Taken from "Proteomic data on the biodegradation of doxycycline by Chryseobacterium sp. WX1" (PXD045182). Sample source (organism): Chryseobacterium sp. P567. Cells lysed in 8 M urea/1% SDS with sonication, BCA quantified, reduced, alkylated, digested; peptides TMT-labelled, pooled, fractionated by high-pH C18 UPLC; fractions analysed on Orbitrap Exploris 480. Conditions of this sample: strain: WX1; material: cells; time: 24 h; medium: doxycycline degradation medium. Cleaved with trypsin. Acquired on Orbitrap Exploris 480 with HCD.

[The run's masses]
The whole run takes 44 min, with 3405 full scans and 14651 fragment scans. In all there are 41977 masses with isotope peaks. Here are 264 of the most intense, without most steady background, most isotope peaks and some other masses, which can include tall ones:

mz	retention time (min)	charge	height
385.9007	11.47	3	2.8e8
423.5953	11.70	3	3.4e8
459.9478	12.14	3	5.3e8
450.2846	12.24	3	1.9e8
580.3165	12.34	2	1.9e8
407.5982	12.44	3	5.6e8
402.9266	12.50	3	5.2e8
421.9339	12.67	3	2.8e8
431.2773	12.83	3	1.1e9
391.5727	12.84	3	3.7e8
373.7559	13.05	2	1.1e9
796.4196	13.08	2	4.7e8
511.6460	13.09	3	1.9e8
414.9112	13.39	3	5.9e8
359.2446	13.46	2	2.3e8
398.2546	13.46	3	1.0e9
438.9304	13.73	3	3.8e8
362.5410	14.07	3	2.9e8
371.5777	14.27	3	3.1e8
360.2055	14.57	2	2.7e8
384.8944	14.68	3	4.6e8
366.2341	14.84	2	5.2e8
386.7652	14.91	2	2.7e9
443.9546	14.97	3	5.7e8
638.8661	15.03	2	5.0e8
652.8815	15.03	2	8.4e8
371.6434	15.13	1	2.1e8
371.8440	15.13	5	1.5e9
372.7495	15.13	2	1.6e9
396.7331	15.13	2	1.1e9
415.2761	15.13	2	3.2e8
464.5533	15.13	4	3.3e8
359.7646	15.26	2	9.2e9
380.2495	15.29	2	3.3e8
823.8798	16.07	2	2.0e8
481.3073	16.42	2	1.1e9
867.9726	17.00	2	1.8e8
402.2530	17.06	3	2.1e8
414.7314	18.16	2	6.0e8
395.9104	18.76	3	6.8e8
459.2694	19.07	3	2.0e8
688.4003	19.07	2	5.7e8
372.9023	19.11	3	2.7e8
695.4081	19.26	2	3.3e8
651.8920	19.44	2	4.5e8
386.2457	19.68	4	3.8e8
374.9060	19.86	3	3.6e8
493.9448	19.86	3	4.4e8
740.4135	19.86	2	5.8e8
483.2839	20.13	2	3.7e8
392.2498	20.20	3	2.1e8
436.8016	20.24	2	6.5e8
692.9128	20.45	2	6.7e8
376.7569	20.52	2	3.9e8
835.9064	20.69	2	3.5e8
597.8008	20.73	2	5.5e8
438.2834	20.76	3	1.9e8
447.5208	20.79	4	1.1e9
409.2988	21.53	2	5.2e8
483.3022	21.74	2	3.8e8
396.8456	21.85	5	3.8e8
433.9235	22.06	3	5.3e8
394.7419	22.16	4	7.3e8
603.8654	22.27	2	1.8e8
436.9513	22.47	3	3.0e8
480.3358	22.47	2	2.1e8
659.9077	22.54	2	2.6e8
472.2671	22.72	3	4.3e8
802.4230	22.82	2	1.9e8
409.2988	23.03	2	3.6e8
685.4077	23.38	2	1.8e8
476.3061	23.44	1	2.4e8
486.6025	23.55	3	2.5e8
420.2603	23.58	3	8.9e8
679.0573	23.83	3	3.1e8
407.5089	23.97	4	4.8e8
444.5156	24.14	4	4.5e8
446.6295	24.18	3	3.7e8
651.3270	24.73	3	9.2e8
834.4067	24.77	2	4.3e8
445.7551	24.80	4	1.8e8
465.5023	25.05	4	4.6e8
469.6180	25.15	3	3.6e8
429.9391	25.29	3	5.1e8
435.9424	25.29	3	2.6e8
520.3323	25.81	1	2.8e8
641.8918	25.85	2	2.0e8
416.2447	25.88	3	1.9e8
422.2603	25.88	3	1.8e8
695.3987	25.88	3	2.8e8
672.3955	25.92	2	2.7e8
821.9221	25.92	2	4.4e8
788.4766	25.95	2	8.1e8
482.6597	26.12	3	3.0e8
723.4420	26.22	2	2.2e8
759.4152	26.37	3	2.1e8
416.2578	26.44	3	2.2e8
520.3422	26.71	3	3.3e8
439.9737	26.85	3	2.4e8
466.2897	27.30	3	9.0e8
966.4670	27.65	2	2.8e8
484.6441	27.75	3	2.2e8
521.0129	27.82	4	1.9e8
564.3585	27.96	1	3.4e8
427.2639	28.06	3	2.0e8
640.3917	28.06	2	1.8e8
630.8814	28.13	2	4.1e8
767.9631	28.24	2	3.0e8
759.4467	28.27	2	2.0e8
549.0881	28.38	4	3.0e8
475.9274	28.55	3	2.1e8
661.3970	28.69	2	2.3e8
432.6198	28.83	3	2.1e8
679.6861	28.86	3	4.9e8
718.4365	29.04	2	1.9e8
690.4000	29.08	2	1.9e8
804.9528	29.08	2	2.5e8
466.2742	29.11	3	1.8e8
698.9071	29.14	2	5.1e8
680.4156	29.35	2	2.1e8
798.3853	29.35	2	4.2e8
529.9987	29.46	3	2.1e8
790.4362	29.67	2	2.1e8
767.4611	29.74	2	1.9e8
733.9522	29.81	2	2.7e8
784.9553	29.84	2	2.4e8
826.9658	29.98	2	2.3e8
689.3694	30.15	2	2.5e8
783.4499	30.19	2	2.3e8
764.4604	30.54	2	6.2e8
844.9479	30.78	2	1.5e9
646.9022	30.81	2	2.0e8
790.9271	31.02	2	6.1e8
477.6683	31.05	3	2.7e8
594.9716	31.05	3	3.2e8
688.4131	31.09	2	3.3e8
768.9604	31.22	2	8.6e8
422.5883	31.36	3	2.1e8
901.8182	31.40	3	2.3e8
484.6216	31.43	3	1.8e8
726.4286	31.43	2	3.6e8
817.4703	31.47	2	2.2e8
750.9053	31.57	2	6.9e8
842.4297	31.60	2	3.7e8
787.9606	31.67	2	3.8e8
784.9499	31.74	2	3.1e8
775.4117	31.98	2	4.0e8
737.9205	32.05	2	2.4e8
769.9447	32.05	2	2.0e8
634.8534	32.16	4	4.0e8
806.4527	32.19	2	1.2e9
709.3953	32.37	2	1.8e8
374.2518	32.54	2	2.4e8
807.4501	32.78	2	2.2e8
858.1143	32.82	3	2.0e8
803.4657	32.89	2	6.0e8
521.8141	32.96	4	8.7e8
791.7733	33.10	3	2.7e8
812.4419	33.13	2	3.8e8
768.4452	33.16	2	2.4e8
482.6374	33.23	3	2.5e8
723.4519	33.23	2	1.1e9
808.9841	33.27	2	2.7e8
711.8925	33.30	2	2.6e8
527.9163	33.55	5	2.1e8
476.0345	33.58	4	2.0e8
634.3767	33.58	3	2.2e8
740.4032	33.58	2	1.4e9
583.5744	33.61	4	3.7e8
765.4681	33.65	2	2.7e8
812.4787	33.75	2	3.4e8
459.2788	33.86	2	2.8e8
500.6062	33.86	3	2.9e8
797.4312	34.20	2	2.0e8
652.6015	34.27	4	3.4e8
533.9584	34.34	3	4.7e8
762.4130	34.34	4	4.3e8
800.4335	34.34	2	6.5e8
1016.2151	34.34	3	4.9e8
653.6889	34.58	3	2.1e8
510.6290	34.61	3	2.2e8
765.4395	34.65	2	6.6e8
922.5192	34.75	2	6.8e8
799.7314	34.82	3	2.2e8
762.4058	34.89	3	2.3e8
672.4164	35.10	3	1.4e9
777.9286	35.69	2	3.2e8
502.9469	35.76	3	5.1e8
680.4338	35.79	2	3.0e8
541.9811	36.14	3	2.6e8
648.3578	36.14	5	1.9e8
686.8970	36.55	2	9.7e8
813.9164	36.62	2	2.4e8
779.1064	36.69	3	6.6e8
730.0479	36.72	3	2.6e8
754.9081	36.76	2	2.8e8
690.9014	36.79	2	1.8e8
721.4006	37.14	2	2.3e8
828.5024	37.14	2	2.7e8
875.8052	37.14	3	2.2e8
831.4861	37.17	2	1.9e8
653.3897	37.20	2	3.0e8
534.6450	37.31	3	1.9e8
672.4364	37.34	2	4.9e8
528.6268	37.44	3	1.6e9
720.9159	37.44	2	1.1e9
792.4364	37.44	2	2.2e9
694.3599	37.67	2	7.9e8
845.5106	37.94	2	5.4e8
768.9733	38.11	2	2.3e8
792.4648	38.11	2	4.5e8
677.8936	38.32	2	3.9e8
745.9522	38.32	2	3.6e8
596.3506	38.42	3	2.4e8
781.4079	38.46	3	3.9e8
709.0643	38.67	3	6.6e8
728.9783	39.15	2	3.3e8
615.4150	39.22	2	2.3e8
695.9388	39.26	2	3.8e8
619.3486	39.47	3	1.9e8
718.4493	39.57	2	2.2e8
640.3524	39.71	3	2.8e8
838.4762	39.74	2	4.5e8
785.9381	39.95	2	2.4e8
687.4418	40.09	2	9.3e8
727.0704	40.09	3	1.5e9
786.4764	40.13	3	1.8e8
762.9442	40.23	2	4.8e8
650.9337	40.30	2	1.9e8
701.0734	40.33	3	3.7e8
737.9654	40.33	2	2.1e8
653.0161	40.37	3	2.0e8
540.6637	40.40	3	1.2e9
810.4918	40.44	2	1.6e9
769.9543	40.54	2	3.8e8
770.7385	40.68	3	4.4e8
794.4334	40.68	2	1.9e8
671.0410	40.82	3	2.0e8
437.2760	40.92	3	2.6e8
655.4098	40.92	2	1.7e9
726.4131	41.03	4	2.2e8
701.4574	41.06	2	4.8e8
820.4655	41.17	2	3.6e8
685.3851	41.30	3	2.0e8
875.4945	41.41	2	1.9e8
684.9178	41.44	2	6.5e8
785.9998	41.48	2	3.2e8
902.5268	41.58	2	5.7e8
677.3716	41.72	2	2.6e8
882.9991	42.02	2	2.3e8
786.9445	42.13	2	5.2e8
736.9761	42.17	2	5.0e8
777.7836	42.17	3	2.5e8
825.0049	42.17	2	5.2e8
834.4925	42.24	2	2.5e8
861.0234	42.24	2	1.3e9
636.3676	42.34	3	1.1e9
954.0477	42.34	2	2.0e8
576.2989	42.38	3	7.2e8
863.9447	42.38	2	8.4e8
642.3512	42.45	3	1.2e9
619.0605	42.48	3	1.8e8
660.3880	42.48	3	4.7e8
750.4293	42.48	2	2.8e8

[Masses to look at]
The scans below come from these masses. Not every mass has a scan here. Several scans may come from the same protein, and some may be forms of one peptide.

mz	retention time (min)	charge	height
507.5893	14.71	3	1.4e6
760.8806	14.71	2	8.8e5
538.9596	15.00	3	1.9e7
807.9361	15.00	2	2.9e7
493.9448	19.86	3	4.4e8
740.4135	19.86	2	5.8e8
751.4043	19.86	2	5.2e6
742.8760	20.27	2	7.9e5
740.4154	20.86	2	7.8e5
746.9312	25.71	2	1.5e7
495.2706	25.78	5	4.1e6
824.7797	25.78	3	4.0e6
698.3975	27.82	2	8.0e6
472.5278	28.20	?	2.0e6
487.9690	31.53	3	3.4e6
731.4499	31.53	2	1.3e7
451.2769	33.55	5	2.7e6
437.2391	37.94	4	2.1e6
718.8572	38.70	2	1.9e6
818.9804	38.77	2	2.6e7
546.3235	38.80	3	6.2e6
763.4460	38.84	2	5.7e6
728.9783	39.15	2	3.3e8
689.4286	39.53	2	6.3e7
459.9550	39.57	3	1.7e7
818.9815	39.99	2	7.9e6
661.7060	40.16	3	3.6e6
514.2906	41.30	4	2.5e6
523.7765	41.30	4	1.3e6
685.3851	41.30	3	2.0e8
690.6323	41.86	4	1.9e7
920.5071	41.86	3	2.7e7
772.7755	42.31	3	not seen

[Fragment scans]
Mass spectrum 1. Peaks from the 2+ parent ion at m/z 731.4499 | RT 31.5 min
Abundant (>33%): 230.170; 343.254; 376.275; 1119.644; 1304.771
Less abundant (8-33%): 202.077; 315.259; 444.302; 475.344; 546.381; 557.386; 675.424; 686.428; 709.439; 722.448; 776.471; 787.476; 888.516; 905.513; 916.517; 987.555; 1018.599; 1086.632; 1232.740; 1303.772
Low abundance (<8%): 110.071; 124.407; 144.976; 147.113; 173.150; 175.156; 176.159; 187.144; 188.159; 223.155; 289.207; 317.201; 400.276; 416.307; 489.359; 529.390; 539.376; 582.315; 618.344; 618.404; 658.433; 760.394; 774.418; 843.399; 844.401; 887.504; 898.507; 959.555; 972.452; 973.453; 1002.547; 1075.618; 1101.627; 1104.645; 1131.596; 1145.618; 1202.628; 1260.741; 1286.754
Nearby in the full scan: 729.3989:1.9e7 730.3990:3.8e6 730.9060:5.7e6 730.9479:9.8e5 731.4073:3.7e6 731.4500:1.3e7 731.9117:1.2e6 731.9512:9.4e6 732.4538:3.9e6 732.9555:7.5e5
Fragment assignments:
376.275 → y1 +K(tmt)
475.344 → y2 +V
546.381 → y3 +A
675.424 → y4 +E
776.471 → y5 +T
905.513 → y6 +E
1018.599 → y7 +L
1119.644 → y8 +T
343.254 → b1 +(tmt)-I
444.302 → b2 +T
557.386 → b3 +L
686.428 → b4 +E
787.476 → b5 +T
916.517 → b6 +E
987.555 → b7 +A
1086.632 → b8 +V
887.504 → y6-H2O
1101.627 → y8-H2O
539.376 → b3-H2O
898.507 → b6-H2O
315.259 → a1
416.307 → a2
529.390 → a3
658.433 → a4
959.555 → a7
722.448 → parent-H2O 2+
230.170 → intact tag
Candidates:
  (tmt)-ITLETEAVK(tmt) [99%]

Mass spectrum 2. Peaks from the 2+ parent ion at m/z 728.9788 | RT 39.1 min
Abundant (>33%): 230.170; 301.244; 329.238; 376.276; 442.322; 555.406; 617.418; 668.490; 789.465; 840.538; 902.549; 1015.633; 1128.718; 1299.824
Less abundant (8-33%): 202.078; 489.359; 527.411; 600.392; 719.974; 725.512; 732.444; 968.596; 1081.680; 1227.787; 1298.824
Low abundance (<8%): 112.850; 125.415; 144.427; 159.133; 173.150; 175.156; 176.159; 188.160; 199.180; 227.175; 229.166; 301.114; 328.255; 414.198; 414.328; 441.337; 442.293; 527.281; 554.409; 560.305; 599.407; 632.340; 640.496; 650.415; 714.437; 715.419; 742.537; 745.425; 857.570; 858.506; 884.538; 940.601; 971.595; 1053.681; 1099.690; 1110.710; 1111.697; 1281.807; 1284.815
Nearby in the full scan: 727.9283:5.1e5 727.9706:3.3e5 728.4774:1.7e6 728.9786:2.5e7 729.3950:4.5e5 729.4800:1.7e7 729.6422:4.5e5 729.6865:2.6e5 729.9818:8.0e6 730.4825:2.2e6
Fragment assignments:
376.276 → y1 +K(tmt)
489.359 → y2 +L
617.418 → y3 +Q
732.444 → y4 +D
789.465 → y5 +G
902.549 → y6 +I
1015.633 → y7 +L
1128.718 → y8 +L
329.238 → b1 +(tmt)-V
442.322 → b2 +L
555.406 → b3 +L
668.490 → b4 +I
725.512 → b5 +G
840.538 → b6 +D
968.596 → b7 +Q
1081.680 → b8 +L
599.407 → y3-H2O
600.392 → y3-NH3
714.437 → y4-H2O
715.419 → y4-NH3
884.538 → y6-H2O
1110.710 → y8-H2O
1111.697 → y8-NH3
301.244 → a1
414.328 → a2
527.411 → a3
640.496 → a4
940.601 → a7
1053.681 → a8
719.974 → parent-H2O 2+
199.180 → internal LL-CO
227.175 → internal LL
301.114 → internal GDQ
414.198 → internal IGDQ
230.170 → intact tag
Candidates:
  (tmt)-VLLIGDQLK(tmt) [99%]

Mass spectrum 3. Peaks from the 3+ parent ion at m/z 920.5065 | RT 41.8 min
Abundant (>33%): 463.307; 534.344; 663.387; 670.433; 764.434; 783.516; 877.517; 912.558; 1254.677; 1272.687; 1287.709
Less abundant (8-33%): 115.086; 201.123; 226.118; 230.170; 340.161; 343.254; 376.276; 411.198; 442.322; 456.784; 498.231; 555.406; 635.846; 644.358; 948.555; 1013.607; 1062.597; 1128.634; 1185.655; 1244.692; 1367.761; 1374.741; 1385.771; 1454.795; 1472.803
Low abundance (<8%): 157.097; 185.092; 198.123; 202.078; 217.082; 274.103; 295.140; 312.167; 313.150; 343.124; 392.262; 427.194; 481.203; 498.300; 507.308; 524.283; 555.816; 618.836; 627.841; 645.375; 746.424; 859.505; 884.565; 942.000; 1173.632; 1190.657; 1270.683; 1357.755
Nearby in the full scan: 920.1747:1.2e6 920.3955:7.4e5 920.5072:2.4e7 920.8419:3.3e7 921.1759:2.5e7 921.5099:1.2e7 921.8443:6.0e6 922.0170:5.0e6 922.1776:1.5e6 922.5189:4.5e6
Fragment assignments:
376.276 → y1 +K(tmt)
463.307 → y2 +S
534.344 → y3 +A
663.387 → y4 +E
764.434 → y5 +T
877.517 → y6 +L
948.555 → y7 +A
1062.597 → y8 +N
1190.657 → y9 +Q
1287.709 → y10 +P
644.358 → y10 2+
1374.741 → y11 +S
343.254 → b1 +(tmt)-L
442.322 → b2 +V
555.406 → b3 +L
670.433 → b4 +D
783.516 → b5 +I
912.558 → b6 +E
1013.607 → b7 +T
1128.634 → b8 +D
1185.655 → b9 +G
1272.687 → b10 +S
1385.771 → b11 +I
1472.803 → b12 +S
645.375 → y4-H2O
746.424 → y5-H2O
859.505 → y6-H2O
1173.632 → y9-NH3
1270.683 → y10-NH3
635.846 → y10-NH3 2+
1254.677 → b10-H2O
1367.761 → b11-H2O
1454.795 → b12-H2O
884.565 → a6
1244.692 → a10
157.097 → internal SP-CO
185.092 → internal SP
198.123 → internal PQ-CO
201.123 → internal SI
217.082 → internal TD
226.118 → internal PQ
274.103 → internal TDG
295.140 → internal SPQ-H2O
313.150 → internal SPQ
340.161 → internal PQN
411.198 → internal PQNA
427.194 → internal SPQN
524.283 → internal PQNAL
230.170 → intact tag
Candidates:
  (tmt)-LVLDIETDGSISPQNALTEASK(tmt) [99%]

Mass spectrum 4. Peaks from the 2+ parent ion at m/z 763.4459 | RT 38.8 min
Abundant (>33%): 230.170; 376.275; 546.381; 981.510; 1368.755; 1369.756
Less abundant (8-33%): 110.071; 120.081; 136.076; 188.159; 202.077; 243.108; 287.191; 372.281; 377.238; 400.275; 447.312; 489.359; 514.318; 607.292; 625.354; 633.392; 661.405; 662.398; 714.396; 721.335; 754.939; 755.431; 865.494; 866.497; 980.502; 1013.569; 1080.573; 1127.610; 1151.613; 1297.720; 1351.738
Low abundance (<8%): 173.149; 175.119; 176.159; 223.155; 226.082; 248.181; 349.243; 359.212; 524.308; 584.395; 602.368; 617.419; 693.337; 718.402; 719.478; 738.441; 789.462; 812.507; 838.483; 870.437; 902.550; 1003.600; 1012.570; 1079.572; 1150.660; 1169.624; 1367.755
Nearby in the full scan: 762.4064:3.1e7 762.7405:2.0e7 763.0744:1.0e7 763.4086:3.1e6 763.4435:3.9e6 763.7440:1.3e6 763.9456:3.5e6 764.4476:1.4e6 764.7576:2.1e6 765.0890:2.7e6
Fragment assignments:
376.275 → y1 +K(tmt)
447.312 → y2 +A
546.381 → y3 +V
661.405 → y4 +D
1012.570 → y7 +FGF
287.191 → b1 +(tmt)-G
400.275 → b2 +L
514.318 → b3 +N
718.402 → b5 +FG
980.502 → b7 +FD
1079.572 → b8 +V
372.281 → a2
120.081 → imm. F
230.170 → intact tag
Candidates:
  (tmt)-GLNFGFDVAK(tmt) [99%]

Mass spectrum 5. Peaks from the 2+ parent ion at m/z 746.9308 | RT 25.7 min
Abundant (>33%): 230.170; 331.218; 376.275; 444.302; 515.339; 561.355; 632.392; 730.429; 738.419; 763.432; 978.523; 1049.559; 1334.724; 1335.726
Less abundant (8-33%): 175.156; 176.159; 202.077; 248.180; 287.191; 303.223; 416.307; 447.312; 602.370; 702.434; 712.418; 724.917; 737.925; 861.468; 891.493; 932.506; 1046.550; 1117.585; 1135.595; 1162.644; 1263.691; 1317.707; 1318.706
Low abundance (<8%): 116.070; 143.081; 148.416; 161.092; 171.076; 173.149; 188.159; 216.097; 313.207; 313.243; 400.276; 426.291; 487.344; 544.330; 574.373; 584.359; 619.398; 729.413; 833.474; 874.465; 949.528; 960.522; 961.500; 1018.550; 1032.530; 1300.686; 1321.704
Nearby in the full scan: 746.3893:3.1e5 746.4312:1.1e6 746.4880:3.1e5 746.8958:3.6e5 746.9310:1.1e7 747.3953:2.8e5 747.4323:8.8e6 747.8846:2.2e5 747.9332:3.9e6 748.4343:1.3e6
Fragment assignments:
376.275 → y1 +K(tmt)
447.312 → y2 +A
561.355 → y3 +N
632.392 → y4 +A
763.432 → y5 +M
891.493 → y6 +Q
978.523 → y7 +S
1049.559 → y8 +A
1162.644 → y9 +L
331.218 → b1 +(tmt)-T
444.302 → b2 +L
515.339 → b3 +A
602.370 → b4 +S
730.429 → b5 +Q
861.468 → b6 +M
932.506 → b7 +A
1046.550 → b8 +N
1117.585 → b9 +A
544.330 → y3-NH3
874.465 → y6-NH3
961.500 → y7-NH3
1032.530 → y8-NH3
426.291 → b2-H2O
584.359 → b4-H2O
712.418 → b5-H2O
303.223 → a1
416.307 → a2
487.344 → a3
574.373 → a4
702.434 → a5
833.474 → a6
1018.550 → a8
737.925 → parent-H2O 2+
738.419 → parent-NH3 2+
216.097 → internal SQ
230.170 → intact tag
Candidates:
  (tmt)-TLASQMANAK(tmt) [99%]

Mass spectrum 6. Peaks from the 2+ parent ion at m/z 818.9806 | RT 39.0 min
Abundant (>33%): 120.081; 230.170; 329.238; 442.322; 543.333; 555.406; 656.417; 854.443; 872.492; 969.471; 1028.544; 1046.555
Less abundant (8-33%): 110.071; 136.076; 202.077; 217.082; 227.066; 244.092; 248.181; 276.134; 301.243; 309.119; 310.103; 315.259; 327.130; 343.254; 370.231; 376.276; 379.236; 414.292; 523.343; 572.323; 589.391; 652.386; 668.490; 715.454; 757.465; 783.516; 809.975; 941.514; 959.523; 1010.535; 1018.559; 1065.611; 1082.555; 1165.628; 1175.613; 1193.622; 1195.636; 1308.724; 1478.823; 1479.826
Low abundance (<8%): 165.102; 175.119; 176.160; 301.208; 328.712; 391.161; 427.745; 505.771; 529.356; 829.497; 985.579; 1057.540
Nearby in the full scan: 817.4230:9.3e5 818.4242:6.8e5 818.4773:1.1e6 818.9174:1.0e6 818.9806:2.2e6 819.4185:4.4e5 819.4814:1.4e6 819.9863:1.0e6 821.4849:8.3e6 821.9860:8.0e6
Fragment assignments:
376.276 → y1 +K(tmt)
523.343 → y2 +F
652.386 → y3 +E
854.443 → y5 +SD
969.471 → y6 +N(deam)
1082.555 → y7 +L
1195.636 → y8 +L
1308.724 → y9 +I
329.238 → b1 +(tmt)-V
442.322 → b2 +I
555.406 → b3 +L
668.490 → b4 +L
783.516 → b5 +N(deam)
985.579 → b7 +SD
301.243 → a1
809.975 → parent-H2O 2+
120.081 → imm. F
230.170 → intact tag
Candidates:
  (tmt)-VILLN(deam)SDEFK(tmt) [99%]

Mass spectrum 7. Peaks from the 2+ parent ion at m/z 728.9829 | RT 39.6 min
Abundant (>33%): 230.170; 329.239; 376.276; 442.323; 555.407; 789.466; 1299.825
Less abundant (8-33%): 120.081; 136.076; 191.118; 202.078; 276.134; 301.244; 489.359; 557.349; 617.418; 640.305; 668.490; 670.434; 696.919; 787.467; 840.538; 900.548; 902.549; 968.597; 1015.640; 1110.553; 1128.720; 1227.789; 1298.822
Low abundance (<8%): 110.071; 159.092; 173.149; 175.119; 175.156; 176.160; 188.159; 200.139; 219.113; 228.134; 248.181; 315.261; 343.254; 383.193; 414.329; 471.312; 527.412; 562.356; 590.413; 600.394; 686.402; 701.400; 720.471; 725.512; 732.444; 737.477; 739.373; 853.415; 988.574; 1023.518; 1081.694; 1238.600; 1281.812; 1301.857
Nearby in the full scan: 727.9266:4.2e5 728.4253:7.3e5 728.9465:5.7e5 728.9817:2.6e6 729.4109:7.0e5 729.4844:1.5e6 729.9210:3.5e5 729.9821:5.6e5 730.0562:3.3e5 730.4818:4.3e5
The same precursor as scan 2. Shared peaks include that scan's y1, y2, y3, y4, y5, y6, y7 and y8.
Fragment assignments:
376.276 → y1 +K(tmt)
489.359 → y2 +L
617.418 → y3 +Q
732.444 → y4 +D
789.466 → y5 +G
902.549 → y6 +I
1015.640 → y7 +L
1128.720 → y8 +L
329.239 → b1 +(tmt)-V
442.323 → b2 +L
555.407 → b3 +L
668.490 → b4 +I
725.512 → b5 +G
840.538 → b6 +D
968.597 → b7 +Q
600.394 → y3-NH3
301.244 → a1
414.329 → a2
527.412 → a3
720.471 → parent-NH3 2+
230.170 → intact tag
Candidates:
  (tmt)-VLLIGDQLK(tmt) [90%]

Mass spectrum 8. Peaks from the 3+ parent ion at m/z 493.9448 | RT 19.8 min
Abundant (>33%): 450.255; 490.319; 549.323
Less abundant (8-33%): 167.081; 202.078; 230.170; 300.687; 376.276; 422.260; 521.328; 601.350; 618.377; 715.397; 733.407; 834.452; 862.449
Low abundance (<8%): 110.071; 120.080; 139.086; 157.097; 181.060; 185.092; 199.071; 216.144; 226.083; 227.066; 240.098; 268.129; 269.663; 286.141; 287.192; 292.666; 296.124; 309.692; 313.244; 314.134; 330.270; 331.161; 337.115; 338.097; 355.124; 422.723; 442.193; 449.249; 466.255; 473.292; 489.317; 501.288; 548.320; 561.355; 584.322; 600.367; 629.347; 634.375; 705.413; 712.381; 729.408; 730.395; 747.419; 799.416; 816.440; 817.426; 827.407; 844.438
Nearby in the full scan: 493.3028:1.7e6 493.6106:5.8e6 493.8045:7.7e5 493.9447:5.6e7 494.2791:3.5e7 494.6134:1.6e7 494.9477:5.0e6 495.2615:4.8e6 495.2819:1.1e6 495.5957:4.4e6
Fragment assignments:
376.276 → y1 +K(tmt)
490.319 → y2 +N
618.377 → y3 +Q
309.692 → y3 2+
747.419 → y4 +E
834.452 → y5 +S
466.255 → y6 2+ +P
287.192 → b1 +(tmt)-G
450.255 → b2 +Y
549.323 → b3 +V
733.407 → b5 +PS
862.449 → b6 +E
473.292 → y2-NH3
600.367 → y3-H2O
601.350 → y3-NH3
729.408 → y4-H2O
730.395 → y4-NH3
816.440 → y5-H2O
817.426 → y5-NH3
715.397 → b5-H2O
844.438 → b6-H2O
422.260 → a2
521.328 → a3
705.413 → a5
157.097 → internal PS-CO
167.081 → internal PS-H2O
185.092 → internal PS
296.124 → internal PSE-H2O
314.134 → internal PSE
442.193 → internal PSEQ
230.170 → intact tag
Candidates:
  (tmt)-GYVPSEQNK(tmt) [99%]

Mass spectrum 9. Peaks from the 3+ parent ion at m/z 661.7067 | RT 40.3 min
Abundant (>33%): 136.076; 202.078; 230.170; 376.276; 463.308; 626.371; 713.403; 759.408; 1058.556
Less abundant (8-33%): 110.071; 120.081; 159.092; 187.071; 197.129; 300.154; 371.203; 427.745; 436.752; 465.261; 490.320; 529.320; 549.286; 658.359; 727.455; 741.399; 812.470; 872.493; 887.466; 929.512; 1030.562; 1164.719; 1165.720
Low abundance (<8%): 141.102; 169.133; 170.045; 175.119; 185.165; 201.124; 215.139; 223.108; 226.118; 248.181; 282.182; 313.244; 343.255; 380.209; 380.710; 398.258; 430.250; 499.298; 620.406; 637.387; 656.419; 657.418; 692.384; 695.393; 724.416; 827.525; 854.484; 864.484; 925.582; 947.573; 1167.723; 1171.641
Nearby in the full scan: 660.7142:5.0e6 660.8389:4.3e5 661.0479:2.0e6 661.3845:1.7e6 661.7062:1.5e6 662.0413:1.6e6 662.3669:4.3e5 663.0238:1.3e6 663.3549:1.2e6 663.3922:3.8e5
Fragment assignments:
376.276 → y1 +K(tmt)
463.308 → y2 +S
626.371 → y3 +Y
713.403 → y4 +S
812.470 → y5 +V
430.250 → b2 +(tmt)-AE
529.320 → b3 +V
658.359 → b4 +E
759.408 → b5 +T
872.493 → b6 +L
929.512 → b7 +G
1058.556 → b8 +E
1171.641 → b9 +L
695.393 → y4-H2O
741.399 → b5-H2O
854.484 → b6-H2O
1030.562 → a8
187.071 → internal GE
197.129 → internal TL-H2O
215.139 → internal TL
300.154 → internal LGE
136.076 → imm. Y
230.170 → intact tag
Candidates:
  (tmt)-AEVETLGELVSYSK(tmt) [99%]

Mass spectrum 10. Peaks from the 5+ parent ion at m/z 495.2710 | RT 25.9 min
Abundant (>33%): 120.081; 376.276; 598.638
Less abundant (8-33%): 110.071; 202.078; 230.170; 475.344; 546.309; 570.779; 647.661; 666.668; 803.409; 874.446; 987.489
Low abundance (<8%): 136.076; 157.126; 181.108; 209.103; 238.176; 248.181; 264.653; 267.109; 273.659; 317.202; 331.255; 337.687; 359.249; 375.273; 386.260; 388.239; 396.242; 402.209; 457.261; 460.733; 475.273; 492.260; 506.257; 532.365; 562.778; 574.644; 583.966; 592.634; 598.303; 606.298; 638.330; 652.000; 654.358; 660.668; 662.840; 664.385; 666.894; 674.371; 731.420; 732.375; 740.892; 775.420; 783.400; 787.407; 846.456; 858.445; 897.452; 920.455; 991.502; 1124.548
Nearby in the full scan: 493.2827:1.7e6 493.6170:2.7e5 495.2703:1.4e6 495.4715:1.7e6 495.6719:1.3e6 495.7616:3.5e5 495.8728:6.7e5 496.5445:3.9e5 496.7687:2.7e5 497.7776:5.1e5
Fragment assignments:
376.276 → y1 +K(tmt)
475.344 → y2 +V
238.176 → y2 2+
532.365 → y3 +G
666.894 → y10 2+
731.420 → y11 2+ +E
317.202 → b1 +(tmt)-S
388.239 → b2 +A
475.273 → b3 +S
546.309 → b4 +A
674.371 → b5 +Q
803.409 → b6 +E
874.446 → b7 +A
506.257 → b8 2+ +H
570.779 → b9 2+ +E
606.298 → b10 2+ +A
662.840 → b11 2+ +I
740.892 → b12 2+ +R
897.452 → b15 2+ +PTD
598.638 → b15 3+
647.661 → b16 3+ +F
666.668 → b17 3+ +G
359.249 → y1-NH3
457.261 → b3-H2O
732.375 → b12-NH3 2+
775.420 → a6
846.456 → a7
181.108 → internal AH-CO
209.103 → internal AH
267.109 → internal HE
110.071 → imm. H
120.081 → imm. F
230.170 → intact tag
Candidates:
  (tmt)-SASAQEAHEAIRPTDFGVK(tmt) [99%]

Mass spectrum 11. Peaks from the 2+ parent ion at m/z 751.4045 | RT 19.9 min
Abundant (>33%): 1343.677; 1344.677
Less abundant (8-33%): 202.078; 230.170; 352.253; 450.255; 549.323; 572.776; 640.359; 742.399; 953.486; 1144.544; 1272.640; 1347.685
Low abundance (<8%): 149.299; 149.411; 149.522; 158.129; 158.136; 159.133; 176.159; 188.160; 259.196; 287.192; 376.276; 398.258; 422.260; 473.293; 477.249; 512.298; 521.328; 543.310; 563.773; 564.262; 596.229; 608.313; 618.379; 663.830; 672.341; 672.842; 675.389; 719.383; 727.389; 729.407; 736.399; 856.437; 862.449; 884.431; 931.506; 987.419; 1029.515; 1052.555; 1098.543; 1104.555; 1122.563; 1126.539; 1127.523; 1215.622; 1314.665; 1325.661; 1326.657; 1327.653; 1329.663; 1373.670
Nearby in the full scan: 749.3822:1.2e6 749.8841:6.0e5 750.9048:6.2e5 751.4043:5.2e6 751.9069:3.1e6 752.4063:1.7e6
Against scan 8, this peptide measures about 21.98 Da heavier. Recurring here: scan 8's b1, b2, b3, y1 and y3. Shifted by that mass, divided by the ion's charge: scan 8's b6 to 884.431, y5 to 856.437, y6 2+ to 477.249.
Fragment assignments:
376.276 → y1 +K(tmt)
618.379 → y3 +QN
856.437 → y5 +SE(na)
953.486 → y6 +P
477.249 → y6 2+
1052.555 → y7 +V
1215.622 → y8 +Y
608.313 → y8 2+
287.192 → b1 +(tmt)-G
450.255 → b2 +Y
549.323 → b3 +V
884.431 → b6 +PSE(na)
1126.539 → b8 +QN
473.293 → y2-NH3
259.196 → a1
422.260 → a2
521.328 → a3
1098.543 → a8
742.399 → parent-H2O 2+
230.170 → intact tag
Candidates:
  (tmt)-GYVPSEQNK(tmt) with a sodium ion in place of a proton (+21.982 Da); the site is not settled [90%]

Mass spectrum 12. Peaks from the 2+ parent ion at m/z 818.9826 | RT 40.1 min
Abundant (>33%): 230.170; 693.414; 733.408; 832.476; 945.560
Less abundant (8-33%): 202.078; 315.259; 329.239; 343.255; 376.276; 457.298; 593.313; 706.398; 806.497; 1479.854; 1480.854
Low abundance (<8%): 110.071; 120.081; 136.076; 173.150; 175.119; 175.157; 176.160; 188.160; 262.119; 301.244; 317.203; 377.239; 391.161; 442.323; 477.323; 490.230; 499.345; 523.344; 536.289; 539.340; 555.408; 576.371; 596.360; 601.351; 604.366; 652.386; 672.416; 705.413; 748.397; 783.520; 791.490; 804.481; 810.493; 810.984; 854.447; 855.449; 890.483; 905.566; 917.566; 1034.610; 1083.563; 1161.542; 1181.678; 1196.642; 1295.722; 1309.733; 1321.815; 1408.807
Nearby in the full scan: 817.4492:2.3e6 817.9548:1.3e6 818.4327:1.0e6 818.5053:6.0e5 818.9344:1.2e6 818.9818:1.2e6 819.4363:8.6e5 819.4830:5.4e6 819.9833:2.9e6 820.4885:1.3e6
The same precursor as scan 6. Shared peaks include scan 6's b1, b2, b3, b5, y1, y2, y3 and y5.
Fragment assignments:
376.276 → y1 +K(tmt)
523.344 → y2 +F
652.386 → y3 +E
854.447 → y5 +SD
329.239 → b1 +(tmt)-V
442.323 → b2 +I
555.408 → b3 +L
783.520 → b5 +LN(deam)
301.244 → a1
120.081 → imm. F
230.170 → intact tag
855.449 → y5 isotope
Candidates:
  (tmt)-VILLN(deam)SDEFK(tmt) [75%]

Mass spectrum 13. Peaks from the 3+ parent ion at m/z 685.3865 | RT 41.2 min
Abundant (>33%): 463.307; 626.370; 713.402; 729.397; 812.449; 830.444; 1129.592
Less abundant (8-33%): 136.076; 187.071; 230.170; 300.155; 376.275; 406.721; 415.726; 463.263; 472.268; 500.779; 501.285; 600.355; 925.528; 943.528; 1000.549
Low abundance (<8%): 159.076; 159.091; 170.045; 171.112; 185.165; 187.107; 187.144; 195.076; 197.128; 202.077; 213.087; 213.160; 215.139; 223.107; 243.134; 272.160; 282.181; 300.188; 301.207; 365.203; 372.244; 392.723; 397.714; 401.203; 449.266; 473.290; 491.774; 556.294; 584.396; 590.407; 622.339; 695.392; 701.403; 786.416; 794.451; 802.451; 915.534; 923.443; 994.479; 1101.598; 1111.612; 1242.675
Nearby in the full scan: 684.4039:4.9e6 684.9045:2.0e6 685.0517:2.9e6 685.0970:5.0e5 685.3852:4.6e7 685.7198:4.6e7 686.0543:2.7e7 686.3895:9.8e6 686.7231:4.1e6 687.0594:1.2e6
Compared with scan 9, the neutral mass is about 71.04 Da heavier. Recurring here: that scan's y1, y2, y3 and y4. Moved by the same mass: that scan's b2 to 501.285 (b3 here), b3 to 600.355 (b4 here), b4 to 729.397 (b5 here), b5 to 830.444 (b6 here), b6 to 943.528 (b7 here).
Fragment assignments:
376.275 → y1 +K(tmt)
463.307 → y2 +S
626.370 → y3 +Y
713.402 → y4 +S
1111.612 → y8
301.207 → b1 +(tmt)-A
372.244 → b2 +A
501.285 → b3 +E
600.355 → b4 +V
729.397 → b5 +E
830.444 → b6 +T
943.528 → b7 +L
1000.549 → b8 +G
1129.592 → b9 +E
1242.675 → b10 +L
695.392 → y4-H2O
473.290 → a3
701.403 → a5
802.451 → a6
915.534 → a7
1101.598 → a9
159.076 → internal GE-CO
171.112 → internal LG
185.165 → internal LV-CO
187.071 → internal GE
187.107 → internal VS
187.144 → internal TL-CO
197.128 → internal TL-H2O
213.160 → internal LV
215.139 → internal TL
243.134 → internal EL
272.160 → internal TLG
282.181 → internal LVS-H2O
300.155 → internal AEV
300.188 → internal LVS
401.203 → internal ETLG
136.076 → imm. Y
230.170 → intact tag
Candidates:
  (tmt)-AAEVETLGELVSYSK(tmt) [99%]

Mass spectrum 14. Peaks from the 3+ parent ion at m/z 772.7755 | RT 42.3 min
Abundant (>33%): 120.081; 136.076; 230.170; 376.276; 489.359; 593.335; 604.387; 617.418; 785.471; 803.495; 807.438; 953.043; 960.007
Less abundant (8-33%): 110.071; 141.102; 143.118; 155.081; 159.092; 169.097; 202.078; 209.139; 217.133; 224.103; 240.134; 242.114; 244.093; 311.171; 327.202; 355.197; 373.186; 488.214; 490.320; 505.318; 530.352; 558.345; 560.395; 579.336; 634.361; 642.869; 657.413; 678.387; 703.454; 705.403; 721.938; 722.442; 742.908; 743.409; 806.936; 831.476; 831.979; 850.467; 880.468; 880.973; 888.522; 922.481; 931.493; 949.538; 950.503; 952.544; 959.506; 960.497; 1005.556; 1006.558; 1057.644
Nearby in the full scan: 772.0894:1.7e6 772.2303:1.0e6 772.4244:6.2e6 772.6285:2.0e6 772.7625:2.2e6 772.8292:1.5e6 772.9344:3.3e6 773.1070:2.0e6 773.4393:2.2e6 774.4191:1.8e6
Fragment assignments:
376.276 → y1 +K(tmt)
489.359 → y2 +I
560.395 → y3 +A
617.418 → y4 +G
803.495 → y5 +W
558.345 → b3 +(tmt)-TNL
657.413 → b4 +V
785.471 → b5 +Q
530.352 → a3
327.202 → internal NLV
373.186 → internal QPF
488.214 → internal PFQD
120.081 → imm. F
159.092 → imm. W
230.170 → intact tag
Candidates:
  (tmt)-TNLVQPFQDQIWGAIK(tmt) [98%]

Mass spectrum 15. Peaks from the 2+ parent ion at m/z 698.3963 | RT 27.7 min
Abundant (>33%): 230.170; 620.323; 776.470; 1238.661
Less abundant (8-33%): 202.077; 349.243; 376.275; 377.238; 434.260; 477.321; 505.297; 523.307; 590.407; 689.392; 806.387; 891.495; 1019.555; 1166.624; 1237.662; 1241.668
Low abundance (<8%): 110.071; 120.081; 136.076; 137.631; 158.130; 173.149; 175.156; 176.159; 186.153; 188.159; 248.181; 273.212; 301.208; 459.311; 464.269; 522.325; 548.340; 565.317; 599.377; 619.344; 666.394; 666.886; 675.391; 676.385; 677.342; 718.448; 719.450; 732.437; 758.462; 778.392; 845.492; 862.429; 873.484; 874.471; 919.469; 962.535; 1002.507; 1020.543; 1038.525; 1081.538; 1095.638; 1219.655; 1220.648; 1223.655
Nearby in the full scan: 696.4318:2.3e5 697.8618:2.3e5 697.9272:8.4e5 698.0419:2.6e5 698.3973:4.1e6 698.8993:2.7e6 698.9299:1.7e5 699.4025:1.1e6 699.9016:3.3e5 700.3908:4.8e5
Fragment assignments:
376.275 → y1 +K(tmt)
477.321 → y2 +T
590.407 → y3 +I
719.450 → y4 +E
776.470 → y5 +G
891.495 → y6 +N(deam)
962.535 → y7 +A
1019.555 → y8 +G
377.238 → b1 +(tmt)-F
434.260 → b2 +G
505.297 → b3 +A
620.323 → b4 +N(deam)
677.342 → b5 +G
806.387 → b6 +E
919.469 → b7 +I
459.311 → y2-H2O
758.462 → y5-H2O
873.484 → y6-H2O
874.471 → y6-NH3
1002.507 → b8-H2O
349.243 → a1
778.392 → a6
689.392 → parent-H2O 2+
120.081 → imm. F
230.170 → intact tag
Candidates:
  (tmt)-FGAN(deam)GEITK(tmt) [99%]

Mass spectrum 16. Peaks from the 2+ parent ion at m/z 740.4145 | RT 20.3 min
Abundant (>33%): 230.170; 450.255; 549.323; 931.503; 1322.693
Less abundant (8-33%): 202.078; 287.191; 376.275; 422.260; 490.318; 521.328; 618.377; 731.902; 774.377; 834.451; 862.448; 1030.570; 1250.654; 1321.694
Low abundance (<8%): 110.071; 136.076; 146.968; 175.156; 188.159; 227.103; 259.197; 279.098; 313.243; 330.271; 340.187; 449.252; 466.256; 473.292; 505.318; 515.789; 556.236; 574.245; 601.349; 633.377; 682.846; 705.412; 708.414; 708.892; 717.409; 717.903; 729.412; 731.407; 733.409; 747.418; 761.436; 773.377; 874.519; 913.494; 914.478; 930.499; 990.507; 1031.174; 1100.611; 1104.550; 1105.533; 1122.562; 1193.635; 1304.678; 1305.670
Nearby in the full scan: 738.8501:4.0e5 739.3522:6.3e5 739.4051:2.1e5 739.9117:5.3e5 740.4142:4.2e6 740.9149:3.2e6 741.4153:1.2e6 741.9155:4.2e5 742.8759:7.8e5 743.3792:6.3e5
The same neutral mass as scan 8, at another charge. The peaks in common include scan 8's b5, b6, y1, y2, y3, y4, y5 and y6 2+.
Fragment assignments:
376.275 → y1 +K(tmt)
490.318 → y2 +N
618.377 → y3 +Q
747.418 → y4 +E
834.451 → y5 +S
931.503 → y6 +P
466.256 → y6 2+
1030.570 → y7 +V
515.789 → y7 2+
1193.635 → y8 +Y
287.191 → b1 +(tmt)-G
450.255 → b2 +Y
549.323 → b3 +V
733.409 → b5 +PS
862.448 → b6 +E
990.507 → b7 +Q
1104.550 → b8 +N
473.292 → y2-NH3
601.349 → y3-NH3
729.412 → y4-H2O
913.494 → y6-H2O
914.478 → y6-NH3
259.197 → a1
422.260 → a2
521.328 → a3
705.412 → a5
731.407 → parent-H2O 2+
731.902 → parent-NH3 2+
556.236 → internal PSEQN
136.076 → imm. Y
230.170 → intact tag
Candidates:
  (tmt)-GYVPSEQNK(tmt) [99%]

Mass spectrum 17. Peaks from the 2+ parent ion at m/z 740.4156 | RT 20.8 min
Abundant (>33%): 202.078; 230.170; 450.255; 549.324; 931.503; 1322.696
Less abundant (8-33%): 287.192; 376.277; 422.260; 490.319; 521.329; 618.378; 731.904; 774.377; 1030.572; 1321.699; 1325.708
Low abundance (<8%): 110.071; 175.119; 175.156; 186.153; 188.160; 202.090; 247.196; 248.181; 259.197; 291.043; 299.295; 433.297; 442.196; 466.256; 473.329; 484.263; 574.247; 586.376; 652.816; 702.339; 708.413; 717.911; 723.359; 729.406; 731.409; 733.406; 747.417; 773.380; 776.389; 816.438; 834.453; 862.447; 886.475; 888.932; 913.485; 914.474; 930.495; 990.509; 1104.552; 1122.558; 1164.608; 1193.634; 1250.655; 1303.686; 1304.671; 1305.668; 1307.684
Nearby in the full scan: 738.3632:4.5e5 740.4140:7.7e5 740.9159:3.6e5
The same precursor as scan 16. The peaks in common include scan 16's y2, y3, y4, y5, y6, y6 2+, y7 and y8.
Fragment assignments:
376.277 → y1 +K(tmt)
490.319 → y2 +N
618.378 → y3 +Q
747.417 → y4 +E
834.453 → y5 +S
931.503 → y6 +P
466.256 → y6 2+
1030.572 → y7 +V
1193.634 → y8 +Y
287.192 → b1 +(tmt)-G
450.255 → b2 +Y
549.324 → b3 +V
733.406 → b5 +PS
862.447 → b6 +E
990.509 → b7 +Q
1104.552 → b8 +N
729.406 → y4-H2O
816.438 → y5-H2O
914.474 → y6-NH3
259.197 → a1
422.260 → a2
521.329 → a3
731.409 → parent-H2O 2+
731.904 → parent-NH3 2+
442.196 → internal PSEQ
230.170 → intact tag
Candidates:
  (tmt)-GYVPSEQNK(tmt) [99%]

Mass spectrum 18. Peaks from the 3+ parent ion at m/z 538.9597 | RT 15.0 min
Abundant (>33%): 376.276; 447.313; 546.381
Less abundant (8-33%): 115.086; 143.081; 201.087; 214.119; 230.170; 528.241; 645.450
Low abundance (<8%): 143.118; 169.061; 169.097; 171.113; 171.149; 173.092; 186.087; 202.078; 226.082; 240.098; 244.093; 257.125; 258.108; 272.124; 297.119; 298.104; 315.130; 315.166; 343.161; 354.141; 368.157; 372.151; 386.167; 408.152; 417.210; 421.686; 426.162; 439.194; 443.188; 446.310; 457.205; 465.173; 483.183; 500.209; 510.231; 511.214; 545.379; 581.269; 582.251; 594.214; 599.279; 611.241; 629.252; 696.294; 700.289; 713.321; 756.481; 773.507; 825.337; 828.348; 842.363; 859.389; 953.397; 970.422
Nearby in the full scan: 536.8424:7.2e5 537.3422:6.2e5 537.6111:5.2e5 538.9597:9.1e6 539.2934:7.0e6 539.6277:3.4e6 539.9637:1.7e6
Fragment assignments:
376.276 → y1 +K(tmt)
447.313 → y2 +A
546.381 → y3 +V
645.450 → y4 +V
773.507 → y5 +Q
143.081 → b2 +AA
214.119 → b3 +A
343.161 → b4 +E
528.241 → b6 +GQ
599.279 → b7 +A
713.321 → b8 +N
842.363 → b9 +E
970.422 → b10 +Q
756.481 → y5-NH3
510.231 → b6-H2O
511.214 → b6-NH3
581.269 → b7-H2O
582.251 → b7-NH3
696.294 → b8-NH3
825.337 → b9-NH3
953.397 → b10-NH3
115.086 → a2
315.166 → a4
143.118 → internal VA-CO
171.113 → internal VA
173.092 → internal AE-CO
186.087 → internal GQ
201.087 → internal AE
226.082 → internal NE-H2O
240.098 → internal EQ-H2O
244.093 → internal NE
257.125 → internal GQA
258.108 → internal EQ
272.124 → internal AAE
297.119 → internal EGQ-H2O
315.130 → internal EGQ
354.141 → internal NEQ-H2O
372.151 → internal NEQ
386.167 → internal AEGQ
443.188 → internal QANE
230.170 → intact tag
Candidates:
  AAAEGQANEQVVAK(tmt) [99%]

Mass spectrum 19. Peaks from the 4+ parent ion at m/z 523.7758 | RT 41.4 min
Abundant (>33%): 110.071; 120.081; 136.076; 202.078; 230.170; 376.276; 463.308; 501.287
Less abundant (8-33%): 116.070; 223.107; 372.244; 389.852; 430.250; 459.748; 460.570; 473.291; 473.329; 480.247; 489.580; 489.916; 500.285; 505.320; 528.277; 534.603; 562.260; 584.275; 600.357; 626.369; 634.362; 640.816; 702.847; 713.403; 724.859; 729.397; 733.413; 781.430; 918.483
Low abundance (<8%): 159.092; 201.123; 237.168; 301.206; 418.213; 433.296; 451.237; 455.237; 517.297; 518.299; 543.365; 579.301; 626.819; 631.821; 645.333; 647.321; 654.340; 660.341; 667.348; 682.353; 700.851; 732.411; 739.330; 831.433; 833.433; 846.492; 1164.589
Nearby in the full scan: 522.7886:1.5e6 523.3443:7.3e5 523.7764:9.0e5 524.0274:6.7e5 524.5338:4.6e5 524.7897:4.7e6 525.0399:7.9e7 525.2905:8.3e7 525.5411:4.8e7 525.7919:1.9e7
Relative to scan 13, this peptide measures about 37.94 Da heavier. Shared peaks include that scan's b2, b3, b4, b5, y1, y2, y3 and y4.
Fragment assignments:
376.276 → y1 +K(tmt)
463.308 → y2 +S
626.369 → y3 +Y
713.403 → y4 +S
682.353 → y10 2+
301.206 → b1 +(tmt)-A
372.244 → b2 +A
501.287 → b3 +E
600.357 → b4 +V
729.397 → b5 +E
473.291 → a3
136.076 → imm. Y
230.170 → intact tag
Candidates:
  (tmt)-AAEVETLGELVSYSK(tmt), carrying a calcium ion in place of two protons (+37.947 Da) at an undetermined site [90%]

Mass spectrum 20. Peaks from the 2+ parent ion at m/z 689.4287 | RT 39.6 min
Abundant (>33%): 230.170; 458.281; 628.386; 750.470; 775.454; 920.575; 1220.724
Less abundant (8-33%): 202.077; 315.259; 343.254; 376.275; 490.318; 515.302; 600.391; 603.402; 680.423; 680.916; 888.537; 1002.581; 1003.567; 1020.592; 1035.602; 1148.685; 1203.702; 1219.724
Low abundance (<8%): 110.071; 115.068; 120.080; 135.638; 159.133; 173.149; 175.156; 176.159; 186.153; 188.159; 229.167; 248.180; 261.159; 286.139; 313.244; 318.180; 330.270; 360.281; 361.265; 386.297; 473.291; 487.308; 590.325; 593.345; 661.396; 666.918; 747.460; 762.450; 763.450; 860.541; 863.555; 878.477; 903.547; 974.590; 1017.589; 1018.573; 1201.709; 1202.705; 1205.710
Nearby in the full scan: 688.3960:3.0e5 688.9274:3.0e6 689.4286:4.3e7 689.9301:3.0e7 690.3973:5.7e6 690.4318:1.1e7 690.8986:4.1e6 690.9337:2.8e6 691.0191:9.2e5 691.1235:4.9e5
Fragment assignments:
376.275 → y1 +K(tmt)
490.318 → y2 +N
603.402 → y3 +L
750.470 → y4 +F
863.555 → y5 +I
920.575 → y6 +G
1035.602 → y7 +D
343.254 → b1 +(tmt)-L
458.281 → b2 +D
515.302 → b3 +G
628.386 → b4 +I
775.454 → b5 +F
888.537 → b6 +L
1002.581 → b7 +N
473.291 → y2-NH3
903.547 → y6-NH3
1017.589 → y7-H2O
1018.573 → y7-NH3
315.259 → a1
487.308 → a3
600.391 → a4
747.460 → a5
860.541 → a6
974.590 → a7
680.423 → parent-H2O 2+
680.916 → parent-NH3 2+
261.159 → internal IF
286.139 → internal DGI
318.180 → internal GIF
120.080 → imm. F
230.170 → intact tag
Candidates:
  (tmt)-LDGIFLNK(tmt) [99%]

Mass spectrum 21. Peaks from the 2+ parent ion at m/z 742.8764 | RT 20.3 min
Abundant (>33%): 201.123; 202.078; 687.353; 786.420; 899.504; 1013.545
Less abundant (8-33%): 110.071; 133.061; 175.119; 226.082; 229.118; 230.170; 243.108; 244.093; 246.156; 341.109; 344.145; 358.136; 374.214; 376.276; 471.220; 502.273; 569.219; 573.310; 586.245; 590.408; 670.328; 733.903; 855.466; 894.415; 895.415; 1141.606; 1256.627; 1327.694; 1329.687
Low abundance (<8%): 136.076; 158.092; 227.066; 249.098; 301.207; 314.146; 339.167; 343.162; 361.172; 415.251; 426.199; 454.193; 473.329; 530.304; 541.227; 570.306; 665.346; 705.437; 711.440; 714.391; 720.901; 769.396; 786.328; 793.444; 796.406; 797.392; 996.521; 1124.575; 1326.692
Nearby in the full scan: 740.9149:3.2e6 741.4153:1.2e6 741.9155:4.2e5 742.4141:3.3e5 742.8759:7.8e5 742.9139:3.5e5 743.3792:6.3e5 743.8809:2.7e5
Fragment assignments:
175.119 → y1 +R
246.156 → y2 +A
374.214 → y3 +Q
502.273 → y4 +Q
573.310 → y5 +A
687.353 → y6 +N
786.420 → y7 +V
899.504 → y8 +L
1013.545 → y9 +N
1141.606 → y10 +Q
1256.627 → y11 +D
229.118 → b2 +DI
344.145 → b3 +D
586.245 → b5 +QN
158.092 → y1-NH3
670.328 → y6-NH3
769.396 → y7-NH3
996.521 → y9-NH3
1124.575 → y10-NH3
454.193 → b4-H2O
569.219 → b5-NH3
895.415 → b8-NH3
201.123 → a2
243.108 → internal QN
244.093 → internal DQ
314.146 → internal NAQ
358.136 → internal DQN
471.220 → internal IDQN
Candidates:
  DIDQNLVNAQQAR [99%]

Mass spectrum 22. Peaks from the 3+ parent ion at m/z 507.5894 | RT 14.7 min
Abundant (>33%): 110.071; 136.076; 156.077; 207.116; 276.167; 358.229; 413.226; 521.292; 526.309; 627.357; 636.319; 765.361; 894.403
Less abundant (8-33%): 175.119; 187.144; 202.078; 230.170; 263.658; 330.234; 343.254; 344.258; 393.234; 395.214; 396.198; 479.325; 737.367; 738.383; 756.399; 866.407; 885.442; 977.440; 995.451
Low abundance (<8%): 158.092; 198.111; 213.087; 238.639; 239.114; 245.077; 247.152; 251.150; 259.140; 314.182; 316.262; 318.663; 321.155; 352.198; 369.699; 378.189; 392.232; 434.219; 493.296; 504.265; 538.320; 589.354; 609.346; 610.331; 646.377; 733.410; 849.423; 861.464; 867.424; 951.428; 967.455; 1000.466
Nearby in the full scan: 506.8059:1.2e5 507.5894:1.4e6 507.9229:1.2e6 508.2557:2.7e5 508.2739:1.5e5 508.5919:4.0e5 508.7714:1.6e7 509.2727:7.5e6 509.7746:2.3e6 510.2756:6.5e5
Fragment assignments:
175.119 → y1 +R
276.167 → y2 +T
413.226 → y3 +H
207.116 → y3 2+
526.309 → y4 +L
263.658 → y4 2+
627.357 → y5 +T
314.182 → y5 2+
756.399 → y6 +E
885.442 → y7 +E
1000.466 → y8 +D
358.229 → b1 +(tmt)-Q
521.292 → b2 +Y
636.319 → b3 +D
765.361 → b4 +E
894.403 → b5 +E
995.451 → b6 +T
158.092 → y1-NH3
259.140 → y2-NH3
395.214 → y3-H2O
396.198 → y3-NH3
198.111 → y3-H2O 2+
609.346 → y5-H2O
610.331 → y5-NH3
738.383 → y6-H2O
369.699 → y6-H2O 2+
867.424 → y7-H2O
434.219 → y7-H2O 2+
504.265 → b2-NH3
977.440 → b6-H2O
330.234 → a1
493.296 → a2
737.367 → a4
866.407 → a5
967.455 → a6
239.114 → internal HT
245.077 → internal DE
251.150 → internal LH
352.198 → internal TLH
110.071 → imm. H
136.076 → imm. Y
230.170 → intact tag
Candidates:
  (tmt)-QYDEETLHTR [99%]

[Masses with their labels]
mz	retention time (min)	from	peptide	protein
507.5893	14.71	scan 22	(tmt)-QYDEETLHTR	rpoA
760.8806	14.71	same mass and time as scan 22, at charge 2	(tmt)-QYDEETLHTR	rpoA
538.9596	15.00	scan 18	AAAEGQANEQVVAK(tmt)	rpoA
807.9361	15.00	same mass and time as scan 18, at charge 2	AAAEGQANEQVVAK(tmt)	rpoA
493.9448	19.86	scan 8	(tmt)-GYVPSEQNK(tmt)	rpoA
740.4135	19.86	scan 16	(tmt)-GYVPSEQNK(tmt)	rpoA
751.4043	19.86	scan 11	(tmt)-GYVPSEQNK(tmt) + a sodium ion in place of a proton (+21.982 Da) (site open)	rpoA
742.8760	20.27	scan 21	DIDQNLVNAQQAR	topA
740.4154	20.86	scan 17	(tmt)-GYVPSEQNK(tmt)	rpoA
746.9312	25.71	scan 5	(tmt)-TLASQMANAK(tmt)	topA
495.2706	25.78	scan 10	(tmt)-SASAQEAHEAIRPTDFGVK(tmt)	topA
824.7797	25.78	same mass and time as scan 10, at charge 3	(tmt)-SASAQEAHEAIRPTDFGVK(tmt)	topA
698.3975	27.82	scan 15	(tmt)-FGAN(deam)GEITK(tmt)	OmpH family outer membrane protein (A0A411DNP3)
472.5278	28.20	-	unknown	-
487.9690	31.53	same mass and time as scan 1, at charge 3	(tmt)-ITLETEAVK(tmt)	rpoA
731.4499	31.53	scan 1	(tmt)-ITLETEAVK(tmt)	rpoA
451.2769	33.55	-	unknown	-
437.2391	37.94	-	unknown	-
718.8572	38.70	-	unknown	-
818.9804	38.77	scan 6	(tmt)-VILLN(deam)SDEFK(tmt)	rpoA
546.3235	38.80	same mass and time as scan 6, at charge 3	(tmt)-VILLN(deam)SDEFK(tmt)	rpoA
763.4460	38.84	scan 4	(tmt)-GLNFGFDVAK(tmt)	rpoA
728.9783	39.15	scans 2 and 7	(tmt)-VLLIGDQLK(tmt)	OmpH family outer membrane protein (A0A411DNP3)
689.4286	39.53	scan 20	(tmt)-LDGIFLNK(tmt)	topA
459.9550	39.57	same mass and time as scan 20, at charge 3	(tmt)-LDGIFLNK(tmt)	topA
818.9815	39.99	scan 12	(tmt)-VILLN(deam)SDEFK(tmt) (uncertain)	rpoA, if the peptide is right
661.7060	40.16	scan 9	(tmt)-AEVETLGELVSYSK(tmt)	rpoA
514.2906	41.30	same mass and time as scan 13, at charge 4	(tmt)-AAEVETLGELVSYSK(tmt)	rpoA
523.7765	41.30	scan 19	(tmt)-AAEVETLGELVSYSK(tmt) and a calcium ion in place of two protons (+37.947 Da), position not fixed by the fragments	rpoA
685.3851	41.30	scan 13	(tmt)-AAEVETLGELVSYSK(tmt)	rpoA
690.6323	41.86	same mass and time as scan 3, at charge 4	(tmt)-LVLDIETDGSISPQNALTEASK(tmt)	rpoA
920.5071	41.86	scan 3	(tmt)-LVLDIETDGSISPQNALTEASK(tmt)	rpoA
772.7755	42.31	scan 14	(tmt)-TNLVQPFQDQIWGAIK(tmt)	OmpH family outer membrane protein (A0A411DNP3)

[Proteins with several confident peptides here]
- Scans 1, 3, 4, 6, 8, 9, 11, 13, 16, 17, 18, 19 and 22: 9 peptides of DNA-directed RNA polymerase subunit alpha (rpoA, A0A411DNM4, Chryseobacterium indologenes). These scans cover residues 12-21, 90-103, 151-159, 198-219, 233-241, 245-254, 276-290 and 315-324 of its 331 residues. Scan 12 may belong here too.
- Scans 2, 7, 14 and 15: 3 peptides of OmpH family outer membrane protein (EU348_12735, A0A411DNP3, Chryseobacterium indologenes). These scans cover residues 76-84, 105-113 and 116-131 of its 184 residues.
- Scans 5, 10, 20 and 21: 4 peptides of DNA topoisomerase 1 (topA, A0A411DNY2, Chryseobacterium indologenes). These scans cover residues 126-138, 192-199, 321-339 and 357-366 of its 858 residues.